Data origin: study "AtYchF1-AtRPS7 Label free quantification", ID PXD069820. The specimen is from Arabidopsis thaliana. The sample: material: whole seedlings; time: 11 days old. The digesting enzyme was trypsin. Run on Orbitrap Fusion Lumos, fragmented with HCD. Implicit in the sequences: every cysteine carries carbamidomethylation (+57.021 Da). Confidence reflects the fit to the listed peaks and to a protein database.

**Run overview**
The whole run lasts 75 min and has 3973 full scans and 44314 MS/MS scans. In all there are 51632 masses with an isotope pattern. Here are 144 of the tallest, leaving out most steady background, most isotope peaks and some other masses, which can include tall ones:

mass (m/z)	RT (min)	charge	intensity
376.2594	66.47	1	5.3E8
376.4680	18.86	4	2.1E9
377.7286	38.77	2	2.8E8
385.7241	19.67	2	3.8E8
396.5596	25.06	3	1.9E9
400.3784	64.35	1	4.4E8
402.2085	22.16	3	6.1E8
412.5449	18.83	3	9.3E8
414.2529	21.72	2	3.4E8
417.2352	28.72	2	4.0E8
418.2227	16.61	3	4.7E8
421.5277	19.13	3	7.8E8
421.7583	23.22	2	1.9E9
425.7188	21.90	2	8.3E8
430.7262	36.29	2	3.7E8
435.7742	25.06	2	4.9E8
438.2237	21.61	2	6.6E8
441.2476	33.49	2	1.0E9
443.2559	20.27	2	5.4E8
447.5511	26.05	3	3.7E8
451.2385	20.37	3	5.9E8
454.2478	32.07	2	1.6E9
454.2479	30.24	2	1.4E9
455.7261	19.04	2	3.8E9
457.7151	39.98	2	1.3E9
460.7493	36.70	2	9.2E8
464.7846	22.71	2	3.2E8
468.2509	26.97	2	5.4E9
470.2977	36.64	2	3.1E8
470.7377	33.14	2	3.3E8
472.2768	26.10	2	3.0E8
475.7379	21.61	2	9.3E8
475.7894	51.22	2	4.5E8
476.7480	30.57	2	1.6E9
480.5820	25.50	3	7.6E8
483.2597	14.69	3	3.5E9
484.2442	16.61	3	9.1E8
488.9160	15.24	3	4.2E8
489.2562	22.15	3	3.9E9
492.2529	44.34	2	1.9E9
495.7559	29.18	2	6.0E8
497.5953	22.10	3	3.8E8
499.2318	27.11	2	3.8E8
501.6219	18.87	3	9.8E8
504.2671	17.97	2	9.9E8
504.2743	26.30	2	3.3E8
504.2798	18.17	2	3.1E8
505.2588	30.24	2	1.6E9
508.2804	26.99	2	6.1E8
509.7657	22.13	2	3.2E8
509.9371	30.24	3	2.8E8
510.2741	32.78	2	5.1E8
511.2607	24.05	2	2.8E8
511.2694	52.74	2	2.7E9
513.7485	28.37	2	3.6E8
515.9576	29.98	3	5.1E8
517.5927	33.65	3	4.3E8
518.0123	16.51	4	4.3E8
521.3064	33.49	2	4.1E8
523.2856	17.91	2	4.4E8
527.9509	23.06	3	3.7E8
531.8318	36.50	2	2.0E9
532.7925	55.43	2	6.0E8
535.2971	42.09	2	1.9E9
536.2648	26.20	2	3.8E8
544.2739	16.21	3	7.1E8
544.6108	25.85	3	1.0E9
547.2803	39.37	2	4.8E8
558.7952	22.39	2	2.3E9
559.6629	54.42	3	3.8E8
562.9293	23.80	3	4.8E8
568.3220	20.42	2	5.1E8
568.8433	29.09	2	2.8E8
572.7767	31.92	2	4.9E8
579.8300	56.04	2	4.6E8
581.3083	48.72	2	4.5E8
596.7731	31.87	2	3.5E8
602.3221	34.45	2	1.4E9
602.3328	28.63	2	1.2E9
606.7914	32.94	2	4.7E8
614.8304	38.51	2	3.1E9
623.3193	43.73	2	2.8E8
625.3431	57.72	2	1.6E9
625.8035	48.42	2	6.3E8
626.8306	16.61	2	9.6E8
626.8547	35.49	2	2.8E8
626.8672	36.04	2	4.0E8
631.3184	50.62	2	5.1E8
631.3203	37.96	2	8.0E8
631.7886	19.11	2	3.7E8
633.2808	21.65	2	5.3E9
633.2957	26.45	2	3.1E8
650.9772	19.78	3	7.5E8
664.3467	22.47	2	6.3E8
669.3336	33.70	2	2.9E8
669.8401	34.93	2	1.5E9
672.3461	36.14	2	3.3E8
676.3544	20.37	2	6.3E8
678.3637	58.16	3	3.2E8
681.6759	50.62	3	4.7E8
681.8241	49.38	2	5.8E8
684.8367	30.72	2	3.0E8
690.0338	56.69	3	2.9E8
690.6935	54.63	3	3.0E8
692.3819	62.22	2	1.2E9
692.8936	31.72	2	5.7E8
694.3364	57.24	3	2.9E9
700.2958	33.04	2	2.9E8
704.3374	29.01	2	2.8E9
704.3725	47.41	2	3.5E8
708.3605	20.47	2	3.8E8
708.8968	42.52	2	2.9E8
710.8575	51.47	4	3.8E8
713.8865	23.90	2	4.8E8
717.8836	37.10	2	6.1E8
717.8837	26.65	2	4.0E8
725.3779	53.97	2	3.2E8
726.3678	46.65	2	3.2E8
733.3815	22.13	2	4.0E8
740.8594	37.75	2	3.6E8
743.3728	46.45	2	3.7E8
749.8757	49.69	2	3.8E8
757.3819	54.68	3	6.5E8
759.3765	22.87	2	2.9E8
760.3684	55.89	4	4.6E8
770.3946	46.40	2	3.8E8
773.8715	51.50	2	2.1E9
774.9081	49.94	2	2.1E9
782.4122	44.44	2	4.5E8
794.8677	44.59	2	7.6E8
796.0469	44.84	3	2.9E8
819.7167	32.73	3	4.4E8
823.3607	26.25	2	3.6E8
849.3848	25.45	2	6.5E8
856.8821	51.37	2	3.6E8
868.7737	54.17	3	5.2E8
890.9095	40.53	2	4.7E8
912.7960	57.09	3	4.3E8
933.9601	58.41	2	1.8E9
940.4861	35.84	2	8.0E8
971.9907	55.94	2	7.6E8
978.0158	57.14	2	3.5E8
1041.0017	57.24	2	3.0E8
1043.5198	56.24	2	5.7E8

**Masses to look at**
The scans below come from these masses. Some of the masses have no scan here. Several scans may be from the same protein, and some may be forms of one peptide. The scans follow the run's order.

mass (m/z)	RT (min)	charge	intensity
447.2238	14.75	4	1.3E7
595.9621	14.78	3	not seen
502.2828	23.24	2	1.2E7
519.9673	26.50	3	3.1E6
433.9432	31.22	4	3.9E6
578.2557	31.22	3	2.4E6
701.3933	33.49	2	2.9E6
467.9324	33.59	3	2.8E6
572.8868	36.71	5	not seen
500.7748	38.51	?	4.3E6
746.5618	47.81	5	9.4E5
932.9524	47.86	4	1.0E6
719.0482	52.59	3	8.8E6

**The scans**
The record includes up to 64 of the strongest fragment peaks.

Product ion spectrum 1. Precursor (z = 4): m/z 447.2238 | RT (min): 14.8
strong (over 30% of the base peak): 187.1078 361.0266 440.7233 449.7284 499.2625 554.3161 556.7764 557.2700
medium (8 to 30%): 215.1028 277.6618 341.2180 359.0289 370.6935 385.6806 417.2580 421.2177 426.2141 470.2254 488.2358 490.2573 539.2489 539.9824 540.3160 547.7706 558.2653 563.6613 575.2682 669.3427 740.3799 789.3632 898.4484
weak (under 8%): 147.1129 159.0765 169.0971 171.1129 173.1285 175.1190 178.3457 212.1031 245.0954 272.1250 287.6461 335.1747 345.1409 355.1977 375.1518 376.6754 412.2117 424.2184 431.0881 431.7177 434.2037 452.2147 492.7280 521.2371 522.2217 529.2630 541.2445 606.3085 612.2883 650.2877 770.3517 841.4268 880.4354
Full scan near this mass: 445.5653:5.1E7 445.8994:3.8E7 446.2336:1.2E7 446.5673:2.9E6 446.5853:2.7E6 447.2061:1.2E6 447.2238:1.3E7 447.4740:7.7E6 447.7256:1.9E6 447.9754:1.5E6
Candidates, best first:
- LGTTDSVDVGTADHNRK [99%]
Source protein: Beta-glucosidase 21 (BGLU21, Q9C525)
Fragment matches: 147.1129 = y(1), 417.2580 = y(3), 554.3161 = y(4), 277.6618 = y(4)++, 669.3427 = y(5), 335.1747 = y(5)++, 740.3799 = y(6), 370.6935 = y(6)++, 841.4268 = y(7), 421.2177 = y(7)++, 898.4484 = y(8), 449.7284 = y(8)++, 499.2625 = y(9)++, 556.7764 = y(10)++, 606.3085 = y(11)++, 558.2653 = y(16)+++, 171.1129 = b(2), 488.2358 = b(5), 575.2682 = b(6), 789.3632 = b(8), 412.2117 = y(7)-H2O++, 880.4354 = y(8)-H2O, 440.7233 = y(8)-H2O++, 490.2573 = y(9)-H2O++, 547.7706 = y(10)-H2O++, 355.1977 = b(4)-H2O, 470.2254 = b(5)-H2O, 159.0765 = int GT, 169.0971 = int SV-H2O, 187.1078 = int SV, 215.1028 = int VD, 272.1250 = int DVG, 345.1409 = int GTAD, 375.1518 = int GTTD

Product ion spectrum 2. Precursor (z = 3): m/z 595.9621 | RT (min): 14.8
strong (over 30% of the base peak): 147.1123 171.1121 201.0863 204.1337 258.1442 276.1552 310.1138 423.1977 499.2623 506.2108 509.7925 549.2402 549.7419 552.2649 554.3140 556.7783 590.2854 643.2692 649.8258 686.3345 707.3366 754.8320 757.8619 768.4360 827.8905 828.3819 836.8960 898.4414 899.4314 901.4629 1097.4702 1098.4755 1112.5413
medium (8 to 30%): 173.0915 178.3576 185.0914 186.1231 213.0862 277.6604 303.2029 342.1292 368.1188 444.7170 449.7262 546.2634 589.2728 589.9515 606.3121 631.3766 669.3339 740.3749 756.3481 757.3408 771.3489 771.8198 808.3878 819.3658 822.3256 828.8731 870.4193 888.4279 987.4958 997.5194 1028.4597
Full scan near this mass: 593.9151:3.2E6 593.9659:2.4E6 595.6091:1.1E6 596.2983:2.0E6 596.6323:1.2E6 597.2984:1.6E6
The same neutral mass as scan 1, in a different charge state and at about the same time. Shared peaks include that scan's y(4)++, y(5), y(6), y(8), y(8)++, y(9)++, y(10)++ and y(11)++.
Candidates, best first:
- LGTTDSVDVGTADHNRK [99%]
Source protein: Beta-glucosidase 21 (BGLU21, Q9C525)
Fragment matches: 147.1123 = y(1), 554.3140 = y(4), 277.6604 = y(4)++, 669.3339 = y(5), 740.3749 = y(6), 898.4414 = y(8), 449.7262 = y(8)++, 997.5194 = y(9), 499.2623 = y(9)++, 1112.5413 = y(10), 556.7783 = y(10)++, 606.3121 = y(11)++, 649.8258 = y(12)++, 707.3366 = y(13)++, 757.8619 = y(14)++, 808.3878 = y(15)++, 836.8960 = y(16)++, 171.1121 = b(2), 888.4279 = b(9), 827.8905 = y(16)-H2O++, 828.3819 = y(16)-NH3++, 771.3489 = b(8)-H2O, 870.4193 = b(9)-H2O, 589.9515 = parent-H2O+++, 590.2854 = parent-NH3+++, 173.0915 = int TA, 258.1442 = int VGT

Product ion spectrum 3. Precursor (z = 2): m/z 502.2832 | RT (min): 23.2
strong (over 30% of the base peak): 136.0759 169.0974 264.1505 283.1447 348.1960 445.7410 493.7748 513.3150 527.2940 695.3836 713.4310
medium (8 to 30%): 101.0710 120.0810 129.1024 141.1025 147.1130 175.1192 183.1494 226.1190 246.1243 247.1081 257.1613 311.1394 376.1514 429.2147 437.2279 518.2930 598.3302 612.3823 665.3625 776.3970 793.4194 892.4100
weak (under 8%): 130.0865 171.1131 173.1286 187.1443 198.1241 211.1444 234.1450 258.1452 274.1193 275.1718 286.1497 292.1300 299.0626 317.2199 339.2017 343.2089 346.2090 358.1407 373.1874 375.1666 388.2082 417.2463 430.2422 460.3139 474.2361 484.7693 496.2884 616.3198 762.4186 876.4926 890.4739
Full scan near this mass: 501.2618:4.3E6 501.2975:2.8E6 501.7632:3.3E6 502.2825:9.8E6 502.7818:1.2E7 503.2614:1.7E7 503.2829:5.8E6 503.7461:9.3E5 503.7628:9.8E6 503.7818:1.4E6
Candidates, best first:
- LPQFTAAQK [99%]
Source protein: Beta-glucosidase 21 (BGLU21, Q9C525)
Fragment matches: 147.1130 = y(1), 275.1718 = y(2), 346.2090 = y(3), 417.2463 = y(4), 518.2930 = y(5), 665.3625 = y(6), 793.4194 = y(7), 890.4739 = y(8), 445.7410 = y(8)++, 211.1444 = b(2), 339.2017 = b(3), 129.1024 = y(1)-H2O, 130.0865 = y(1)-NH3, 257.1613 = y(2)-H2O, 258.1452 = y(2)-NH3, 776.3970 = y(7)-NH3, 388.2082 = y(7)-H2O++, 437.2279 = y(8)-NH3++, 183.1494 = a(2), 493.7748 = parent-NH3++, 373.1874 = int PQF, 474.2361 = int PQFT, 101.0710 = Imm-Q, 120.0810 = Imm-F
Further peaks fit a co-eluting peptide: QYTVPLQR (2+, m/z 502.78): 175.1192 = y(1), 292.1300 = b(2), 513.3150 = y(4), 612.3823 = y(5), 713.4310 = y(6), 876.4926 = y(7)

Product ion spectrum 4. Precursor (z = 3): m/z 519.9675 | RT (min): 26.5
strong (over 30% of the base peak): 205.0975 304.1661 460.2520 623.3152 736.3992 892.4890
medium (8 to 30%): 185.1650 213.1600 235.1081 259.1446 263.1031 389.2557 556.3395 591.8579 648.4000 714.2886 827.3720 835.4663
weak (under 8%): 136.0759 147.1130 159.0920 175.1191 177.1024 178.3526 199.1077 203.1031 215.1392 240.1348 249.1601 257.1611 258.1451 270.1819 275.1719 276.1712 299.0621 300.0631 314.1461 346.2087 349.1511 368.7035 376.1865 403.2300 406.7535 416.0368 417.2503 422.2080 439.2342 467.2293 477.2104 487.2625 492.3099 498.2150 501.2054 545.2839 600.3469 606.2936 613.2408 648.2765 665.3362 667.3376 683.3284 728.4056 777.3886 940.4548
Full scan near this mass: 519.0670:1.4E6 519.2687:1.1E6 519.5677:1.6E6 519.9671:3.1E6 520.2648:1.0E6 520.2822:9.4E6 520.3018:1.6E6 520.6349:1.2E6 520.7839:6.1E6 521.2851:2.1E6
Candidates, best first:
- DFLAQGVRPSALKR [90%]
Source protein: Beta-glucosidase 21 (BGLU21, Q9C525)
Fragment matches: 175.1191 = y(1), 492.3099 = y(9)++, 556.3395 = y(10)++, 591.8579 = y(11)++, 648.4000 = y(12)++, 263.1031 = b(2), 376.1865 = b(3), 235.1081 = a(2)
Further peaks fit a co-eluting peptide: FGVIYGGAQK (2+, m/z 520.28): 147.1130 = y(1), 205.0975 = b(2), 275.1719 = y(2), 304.1661 = b(3), 346.2087 = y(3), 403.2300 = y(4), 417.2503 = b(4), 460.2520 = y(5), 623.3152 = y(6), 736.3992 = y(7), 835.4663 = y(8), 892.4890 = y(9)

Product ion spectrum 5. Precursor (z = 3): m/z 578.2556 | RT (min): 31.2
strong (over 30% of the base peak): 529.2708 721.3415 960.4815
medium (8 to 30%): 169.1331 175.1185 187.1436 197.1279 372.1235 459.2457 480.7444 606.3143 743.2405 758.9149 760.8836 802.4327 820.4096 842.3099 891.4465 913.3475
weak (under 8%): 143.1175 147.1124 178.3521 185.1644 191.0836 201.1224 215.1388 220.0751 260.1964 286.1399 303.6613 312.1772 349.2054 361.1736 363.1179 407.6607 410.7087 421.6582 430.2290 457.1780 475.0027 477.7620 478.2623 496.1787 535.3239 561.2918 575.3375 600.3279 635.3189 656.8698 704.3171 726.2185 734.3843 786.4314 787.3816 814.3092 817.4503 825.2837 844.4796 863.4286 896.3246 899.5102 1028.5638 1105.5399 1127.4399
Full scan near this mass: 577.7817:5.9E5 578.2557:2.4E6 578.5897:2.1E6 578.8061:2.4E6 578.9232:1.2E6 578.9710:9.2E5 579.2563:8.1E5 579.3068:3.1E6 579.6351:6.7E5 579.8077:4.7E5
Candidates, best first:
- CSGDHADVAVDFFHR [99%]
Source protein: Beta-glucosidase 21 (BGLU21, Q9C525)
Fragment matches: 175.1185 = y(1), 312.1772 = y(2), 459.2457 = y(3), 606.3143 = y(4), 303.6613 = y(4)++, 721.3415 = y(5), 361.1736 = y(5)++, 820.4096 = y(6), 410.7087 = y(6)++, 891.4465 = y(7), 1105.5399 = y(9), 743.2405 = b(7), 372.1235 = b(7)++, 842.3099 = b(8), 421.6582 = b(8)++, 913.3475 = b(9), 457.1780 = b(9)++, 1127.4399 = b(11), 704.3171 = y(5)-NH3, 363.1179 = b(7)-H2O++, 220.0751 = a(2), 814.3092 = a(8), 286.1399 = int ADV
Further peaks fit a co-eluting peptide: VPPEVMESIR (2+, m/z 578.81): 197.1279 = b(2), 635.3189 = y(5), 734.3843 = y(6), 863.4286 = y(7), 960.4815 = y(8)

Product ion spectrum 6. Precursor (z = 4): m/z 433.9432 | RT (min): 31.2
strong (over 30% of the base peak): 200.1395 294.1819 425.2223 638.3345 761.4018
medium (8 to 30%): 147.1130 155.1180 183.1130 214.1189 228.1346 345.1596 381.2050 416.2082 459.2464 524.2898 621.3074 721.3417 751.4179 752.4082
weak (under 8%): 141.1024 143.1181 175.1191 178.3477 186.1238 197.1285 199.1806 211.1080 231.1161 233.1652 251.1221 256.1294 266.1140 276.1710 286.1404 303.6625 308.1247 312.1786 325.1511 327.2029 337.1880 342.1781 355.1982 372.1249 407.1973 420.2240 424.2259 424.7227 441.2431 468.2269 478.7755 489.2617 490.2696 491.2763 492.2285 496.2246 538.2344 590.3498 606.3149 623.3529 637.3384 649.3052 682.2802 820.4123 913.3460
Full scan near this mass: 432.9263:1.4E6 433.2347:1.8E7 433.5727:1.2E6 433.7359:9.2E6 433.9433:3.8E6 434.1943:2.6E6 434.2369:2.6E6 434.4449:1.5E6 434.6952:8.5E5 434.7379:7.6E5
The same neutral mass as scan 5, in a different charge state and at about the same time. The peaks in common include that scan's b(9), y(1), y(2), y(3), y(4), y(4)++, y(5) and y(6).
Candidates, best first:
- CSGDHADVAVDFFHR [90%]
Source protein: Beta-glucosidase 21 (BGLU21, Q9C525)
Fragment matches: 175.1191 = y(1), 312.1786 = y(2), 459.2464 = y(3), 606.3149 = y(4), 303.6625 = y(4)++, 721.3417 = y(5), 820.4123 = y(6), 372.1249 = b(7)++, 913.3460 = b(9)
Further peaks fit a co-eluting peptide: NLNVMFK (2+, m/z 433.23): 147.1130 = y(1), 228.1346 = b(2), 294.1819 = y(2), 342.1781 = b(3), 425.2223 = y(3), 441.2431 = b(4), 524.2898 = y(4), 638.3345 = y(5), 751.4179 = y(6)

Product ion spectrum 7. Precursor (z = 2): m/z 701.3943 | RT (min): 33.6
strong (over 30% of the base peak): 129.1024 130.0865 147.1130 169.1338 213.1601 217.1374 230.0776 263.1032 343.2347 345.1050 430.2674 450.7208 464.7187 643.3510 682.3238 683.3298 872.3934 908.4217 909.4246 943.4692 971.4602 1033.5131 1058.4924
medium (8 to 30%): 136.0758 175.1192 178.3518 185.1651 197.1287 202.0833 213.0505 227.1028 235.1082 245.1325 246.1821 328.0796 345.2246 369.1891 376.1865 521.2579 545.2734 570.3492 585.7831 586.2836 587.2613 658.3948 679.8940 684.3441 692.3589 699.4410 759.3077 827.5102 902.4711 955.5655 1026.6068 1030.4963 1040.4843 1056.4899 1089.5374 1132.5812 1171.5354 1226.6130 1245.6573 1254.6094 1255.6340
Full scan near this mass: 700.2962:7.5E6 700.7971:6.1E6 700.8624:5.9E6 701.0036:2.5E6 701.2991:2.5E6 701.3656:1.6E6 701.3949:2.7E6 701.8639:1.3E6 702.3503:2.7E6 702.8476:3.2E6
Against scan 4, the neutral mass is about 156.11 Da lighter. The peaks in common include that scan's b(2) and b(3). Shifted by that mass, divided by the ion's charge: scan 4's y(12)++ to 570.3492 (y(11)++ here).
Candidates, best first:
- DFLAQGVRPSALK [90%]
Source protein: Beta-glucosidase 21 (BGLU21, Q9C525)
Fragment matches: 147.1130 = y(1), 827.5102 = y(8), 955.5655 = y(9), 1026.6068 = y(10), 570.3492 = y(11)++, 263.1032 = b(2), 376.1865 = b(3), 129.1024 = y(1)-H2O, 130.0865 = y(1)-NH3, 235.1082 = a(2)
Further peaks fit a co-eluting peptide: DWREDGIVSPVK (2+, m/z 700.86): 246.1821 = y(2), 343.2347 = y(3), 430.2674 = y(4), 587.2613 = b(4), 699.4410 = y(7), 759.3077 = b(6), 872.3934 = b(7), 971.4602 = b(8), 1058.4924 = b(9), 1254.6094 = b(11)

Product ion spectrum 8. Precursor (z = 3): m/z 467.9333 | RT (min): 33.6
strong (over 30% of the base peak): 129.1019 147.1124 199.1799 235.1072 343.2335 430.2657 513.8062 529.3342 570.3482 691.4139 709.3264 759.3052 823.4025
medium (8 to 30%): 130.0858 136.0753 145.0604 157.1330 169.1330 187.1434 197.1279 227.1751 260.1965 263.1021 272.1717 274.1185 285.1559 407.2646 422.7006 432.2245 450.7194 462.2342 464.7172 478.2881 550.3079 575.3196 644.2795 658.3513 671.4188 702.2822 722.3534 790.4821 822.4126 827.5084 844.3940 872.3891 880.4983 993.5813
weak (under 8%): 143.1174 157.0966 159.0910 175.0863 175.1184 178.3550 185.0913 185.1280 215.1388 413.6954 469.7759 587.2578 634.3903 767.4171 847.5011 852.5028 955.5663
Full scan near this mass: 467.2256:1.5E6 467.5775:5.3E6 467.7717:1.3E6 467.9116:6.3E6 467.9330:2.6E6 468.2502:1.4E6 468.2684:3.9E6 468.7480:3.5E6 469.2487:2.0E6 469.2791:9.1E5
Same neutral mass as scan 7, in a different charge state and at about the same time. Recurring here: that scan's b(2), y(1), y(8), y(9) and y(11)++.
Candidates, best first:
- DFLAQGVRPSALK [99%]
Source protein: Beta-glucosidase 21 (BGLU21, Q9C525)
Fragment matches: 147.1124 = y(1), 260.1965 = y(2), 671.4188 = y(6), 827.5084 = y(8), 955.5663 = y(9), 478.2881 = y(9)++, 513.8062 = y(10)++, 570.3482 = y(11)++, 263.1021 = b(2), 129.1019 = y(1)-H2O, 130.0858 = y(1)-NH3, 469.7759 = y(9)-NH3++, 235.1072 = a(2), 285.1559 = int QGV
Further peaks fit a co-eluting peptide: DWREDGIVSPVK (3+, m/z 467.58): 343.2335 = y(3), 430.2657 = y(4), 529.3342 = y(5), 587.2578 = b(4), 702.2822 = b(5), 759.3052 = b(6), 872.3891 = b(7)

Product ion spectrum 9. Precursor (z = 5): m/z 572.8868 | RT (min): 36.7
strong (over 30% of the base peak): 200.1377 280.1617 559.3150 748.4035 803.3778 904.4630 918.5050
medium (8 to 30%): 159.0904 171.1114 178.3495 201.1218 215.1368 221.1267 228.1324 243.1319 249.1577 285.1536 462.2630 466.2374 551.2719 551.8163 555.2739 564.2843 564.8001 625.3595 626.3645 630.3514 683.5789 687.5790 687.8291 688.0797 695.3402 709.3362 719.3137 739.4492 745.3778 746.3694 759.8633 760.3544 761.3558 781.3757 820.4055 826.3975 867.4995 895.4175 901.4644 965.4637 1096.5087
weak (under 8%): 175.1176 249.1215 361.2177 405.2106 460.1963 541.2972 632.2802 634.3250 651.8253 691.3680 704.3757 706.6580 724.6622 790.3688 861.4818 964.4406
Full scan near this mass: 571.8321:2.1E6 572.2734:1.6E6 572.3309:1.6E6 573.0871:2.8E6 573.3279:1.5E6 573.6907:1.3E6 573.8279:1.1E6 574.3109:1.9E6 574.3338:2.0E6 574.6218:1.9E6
Candidates, best first:
- IGIAHSPAWFEPHDLKDSNDAPTVSR [90%]
Source protein: Beta-glucosidase 21 (BGLU21, Q9C525)
Fragment matches: 175.1176 = y(1), 361.2177 = y(3), 462.2630 = y(4), 559.3150 = y(5), 280.1617 = y(5)++, 630.3514 = y(6), 745.3778 = y(7), 651.8253 = y(12)++, 709.3362 = y(13)++, 826.3975 = y(15)++, 551.2719 = y(15)+++, 761.3558 = y(20)+++, 790.3688 = y(21)+++, 171.1114 = b(2), 159.0904 = Imm-W

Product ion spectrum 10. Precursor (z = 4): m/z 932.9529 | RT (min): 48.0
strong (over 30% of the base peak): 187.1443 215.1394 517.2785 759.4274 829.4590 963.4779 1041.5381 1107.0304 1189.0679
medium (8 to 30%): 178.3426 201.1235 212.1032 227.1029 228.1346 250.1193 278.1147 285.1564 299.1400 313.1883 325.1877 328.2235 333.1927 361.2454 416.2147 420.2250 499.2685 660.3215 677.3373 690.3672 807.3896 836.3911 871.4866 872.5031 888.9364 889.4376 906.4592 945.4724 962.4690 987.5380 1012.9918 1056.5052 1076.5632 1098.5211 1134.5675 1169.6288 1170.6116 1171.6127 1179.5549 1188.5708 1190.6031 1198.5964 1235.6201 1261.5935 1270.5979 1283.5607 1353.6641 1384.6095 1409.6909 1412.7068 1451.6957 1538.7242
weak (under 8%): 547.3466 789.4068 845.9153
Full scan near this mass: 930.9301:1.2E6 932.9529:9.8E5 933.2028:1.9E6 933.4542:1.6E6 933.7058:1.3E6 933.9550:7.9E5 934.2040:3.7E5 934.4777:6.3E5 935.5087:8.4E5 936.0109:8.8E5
Candidates, best first:
- LKDSTDFVGLNYYTSTFSNYNEKPDPSKPSWK [99%]
Source protein: Beta-glucosidase 21 (BGLU21, Q9C525)
Fragment matches: 333.1927 = y(2), 420.2250 = y(3), 517.2785 = y(4), 829.4590 = y(7), 1041.5381 = y(9), 1169.6288 = y(10), 1412.7068 = y(12), 888.9364 = y(15)++, 962.4690 = y(16)++, 1012.9918 = y(17)++, 1056.5052 = y(18)++, 1107.0304 = y(19)++, 1188.5708 = y(20)++, 660.3215 = b(6), 807.3896 = b(7), 906.4592 = b(8), 963.4779 = b(9), 1076.5632 = b(10), 1190.6031 = b(11), 1353.6641 = b(12), 677.3373 = b(12)++, 499.2685 = y(4)-H2O, 1098.5211 = y(19)-NH3++, 1179.5549 = y(20)-H2O++, 1261.5935 = y(21)-NH3++, 889.4376 = b(8)-NH3, 945.4724 = b(9)-H2O, 228.1346 = int LN, 250.1193 = int NY-CO, 278.1147 = int NY, 285.1564 = int GLN, 313.1883 = int PSK, 1189.0679 = y(20)++ isotope

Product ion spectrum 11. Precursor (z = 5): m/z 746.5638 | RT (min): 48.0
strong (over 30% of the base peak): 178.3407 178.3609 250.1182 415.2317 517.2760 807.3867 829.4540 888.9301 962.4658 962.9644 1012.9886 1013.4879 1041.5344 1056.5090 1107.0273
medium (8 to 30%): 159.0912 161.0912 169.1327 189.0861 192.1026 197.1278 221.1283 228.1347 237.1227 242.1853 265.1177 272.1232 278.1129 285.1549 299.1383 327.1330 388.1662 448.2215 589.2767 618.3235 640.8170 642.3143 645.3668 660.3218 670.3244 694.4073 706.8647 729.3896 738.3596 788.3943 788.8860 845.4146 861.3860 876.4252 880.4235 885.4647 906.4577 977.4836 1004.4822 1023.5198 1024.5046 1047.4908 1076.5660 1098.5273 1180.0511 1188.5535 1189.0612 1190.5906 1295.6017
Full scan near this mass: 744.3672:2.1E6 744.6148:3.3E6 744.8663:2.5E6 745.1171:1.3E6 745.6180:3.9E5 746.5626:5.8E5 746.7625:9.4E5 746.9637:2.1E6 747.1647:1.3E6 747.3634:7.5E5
The same neutral mass as scan 10, at another charge and at about the same time. The peaks in common include scan 10's y(7), y(9), y(15)++, y(16)++, y(17)++, y(18)++, y(19)++ and y(20)++.
Candidates, best first:
- LKDSTDFVGLNYYTSTFSNYNEKPDPSKPSWK [99%]
Source protein: Beta-glucosidase 21 (BGLU21, Q9C525)
Fragment matches: 517.2760 = y(4), 645.3668 = y(5), 829.4540 = y(7), 415.2317 = y(7)++, 1041.5344 = y(9), 706.8647 = y(12)++, 788.3943 = y(13)++, 845.4146 = y(14)++, 888.9301 = y(15)++, 962.4658 = y(16)++, 1012.9886 = y(17)++, 1056.5090 = y(18)++, 1107.0273 = y(19)++, 738.3596 = y(19)+++, 1188.5535 = y(20)++, 242.1853 = b(2), 660.3218 = b(6), 807.3867 = b(7), 906.4577 = b(8), 1076.5660 = b(10), 1190.5906 = b(11), 1023.5198 = y(9)-H2O, 1024.5046 = y(9)-NH3, 880.4235 = y(15)-NH3++, 1004.4822 = y(17)-NH3++, 1047.4908 = y(18)-H2O++, 1098.5273 = y(19)-NH3++, 1180.0511 = y(20)-NH3++, 642.3143 = b(6)-H2O, 161.0912 = int ST-CO, 189.0861 = int ST, 228.1347 = int LN, 237.1227 = int YT-CO, 250.1182 = int NY-CO, 265.1177 = int YT, 278.1129 = int NY, 285.1549 = int GLN, 299.1383 = int YY-CO, 327.1330 = int YY, 448.2215 = int GLNY, 159.0912 = Imm-W, 962.9644 = y(16)++ isotope, 1013.4879 = y(17)++ isotope, 1189.0612 = y(20)++ isotope

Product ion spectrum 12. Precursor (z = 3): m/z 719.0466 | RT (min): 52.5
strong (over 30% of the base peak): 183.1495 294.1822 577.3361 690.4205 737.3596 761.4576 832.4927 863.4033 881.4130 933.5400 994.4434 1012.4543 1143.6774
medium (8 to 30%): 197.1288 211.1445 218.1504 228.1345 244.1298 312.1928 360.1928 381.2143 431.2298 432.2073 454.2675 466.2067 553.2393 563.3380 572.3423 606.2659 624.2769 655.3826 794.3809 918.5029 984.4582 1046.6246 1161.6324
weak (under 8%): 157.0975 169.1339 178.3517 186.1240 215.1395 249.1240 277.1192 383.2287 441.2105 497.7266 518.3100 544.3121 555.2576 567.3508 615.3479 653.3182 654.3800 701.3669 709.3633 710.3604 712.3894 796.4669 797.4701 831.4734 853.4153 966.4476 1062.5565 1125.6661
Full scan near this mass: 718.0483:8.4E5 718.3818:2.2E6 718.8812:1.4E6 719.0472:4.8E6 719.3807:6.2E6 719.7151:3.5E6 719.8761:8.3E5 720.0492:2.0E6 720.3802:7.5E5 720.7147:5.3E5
Candidates, best first:
- NVDHSAIGSMPLTAALPVYAK [99%]
Source protein: Beta-glucosidase 21 (BGLU21, Q9C525)
Fragment matches: 218.1504 = y(2), 381.2143 = y(3), 577.3361 = y(5), 690.4205 = y(6), 761.4576 = y(7), 832.4927 = y(8), 933.5400 = y(9), 1046.6246 = y(10), 1143.6774 = y(11), 572.3423 = y(11)++, 466.2067 = b(4), 553.2393 = b(5), 277.1192 = b(5)++, 624.2769 = b(6), 737.3596 = b(7), 794.3809 = b(8), 881.4130 = b(9), 441.2105 = b(9)++, 1012.4543 = b(10), 555.2576 = b(11)++, 1125.6661 = y(11)-H2O, 563.3380 = y(11)-H2O++, 606.2659 = b(6)-H2O, 863.4033 = b(9)-H2O, 432.2073 = b(9)-H2O++, 994.4434 = b(10)-H2O, 497.7266 = b(10)-H2O++, 653.3182 = b(13)-H2O++, 186.1240 = a(2), 709.3633 = a(7), 853.4153 = a(9), 984.4582 = a(10), 169.1339 = int PV-CO, 183.1495 = int PL-CO, 197.1288 = int PV, 211.1445 = int PL, 215.1395 = int LT, 244.1298 = int TAA, 294.1822 = int PLT-H2O, 312.1928 = int PLT, 360.1928 = int PVY, 383.2287 = int PLTA, 431.2298 = int PVYA, 454.2675 = int PLTAA, 567.3508 = int PLTAAL

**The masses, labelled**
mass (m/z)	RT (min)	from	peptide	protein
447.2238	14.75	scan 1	LGTTDSVDVGTADHNRK	BGLU21
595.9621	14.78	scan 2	LGTTDSVDVGTADHNRK	BGLU21
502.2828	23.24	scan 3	LPQFTAAQK	BGLU21
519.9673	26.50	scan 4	DFLAQGVRPSALKR	BGLU21
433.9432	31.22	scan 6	CSGDHADVAVDFFHR	BGLU21
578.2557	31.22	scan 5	CSGDHADVAVDFFHR	BGLU21
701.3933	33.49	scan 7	DFLAQGVRPSALK	BGLU21
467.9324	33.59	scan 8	DFLAQGVRPSALK	BGLU21
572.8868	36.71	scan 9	IGIAHSPAWFEPHDLKDSNDAPTVSR	BGLU21
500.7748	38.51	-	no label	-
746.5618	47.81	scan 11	LKDSTDFVGLNYYTSTFSNYNEKPDPSKPSWK	BGLU21
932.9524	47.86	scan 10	LKDSTDFVGLNYYTSTFSNYNEKPDPSKPSWK	BGLU21
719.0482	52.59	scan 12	NVDHSAIGSMPLTAALPVYAK	BGLU21

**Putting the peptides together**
- Scans 1, 2, 3, 4, 5, 6, 7, 8, 9, 10, 11 and 12: 8 peptides of Beta-glucosidase 21 (BGLU21, Q9C525). These scans cover residues 81-95, 268-293, 323-331, 334-365, 376-396, 425-441 and 508-521 of its 524 residues.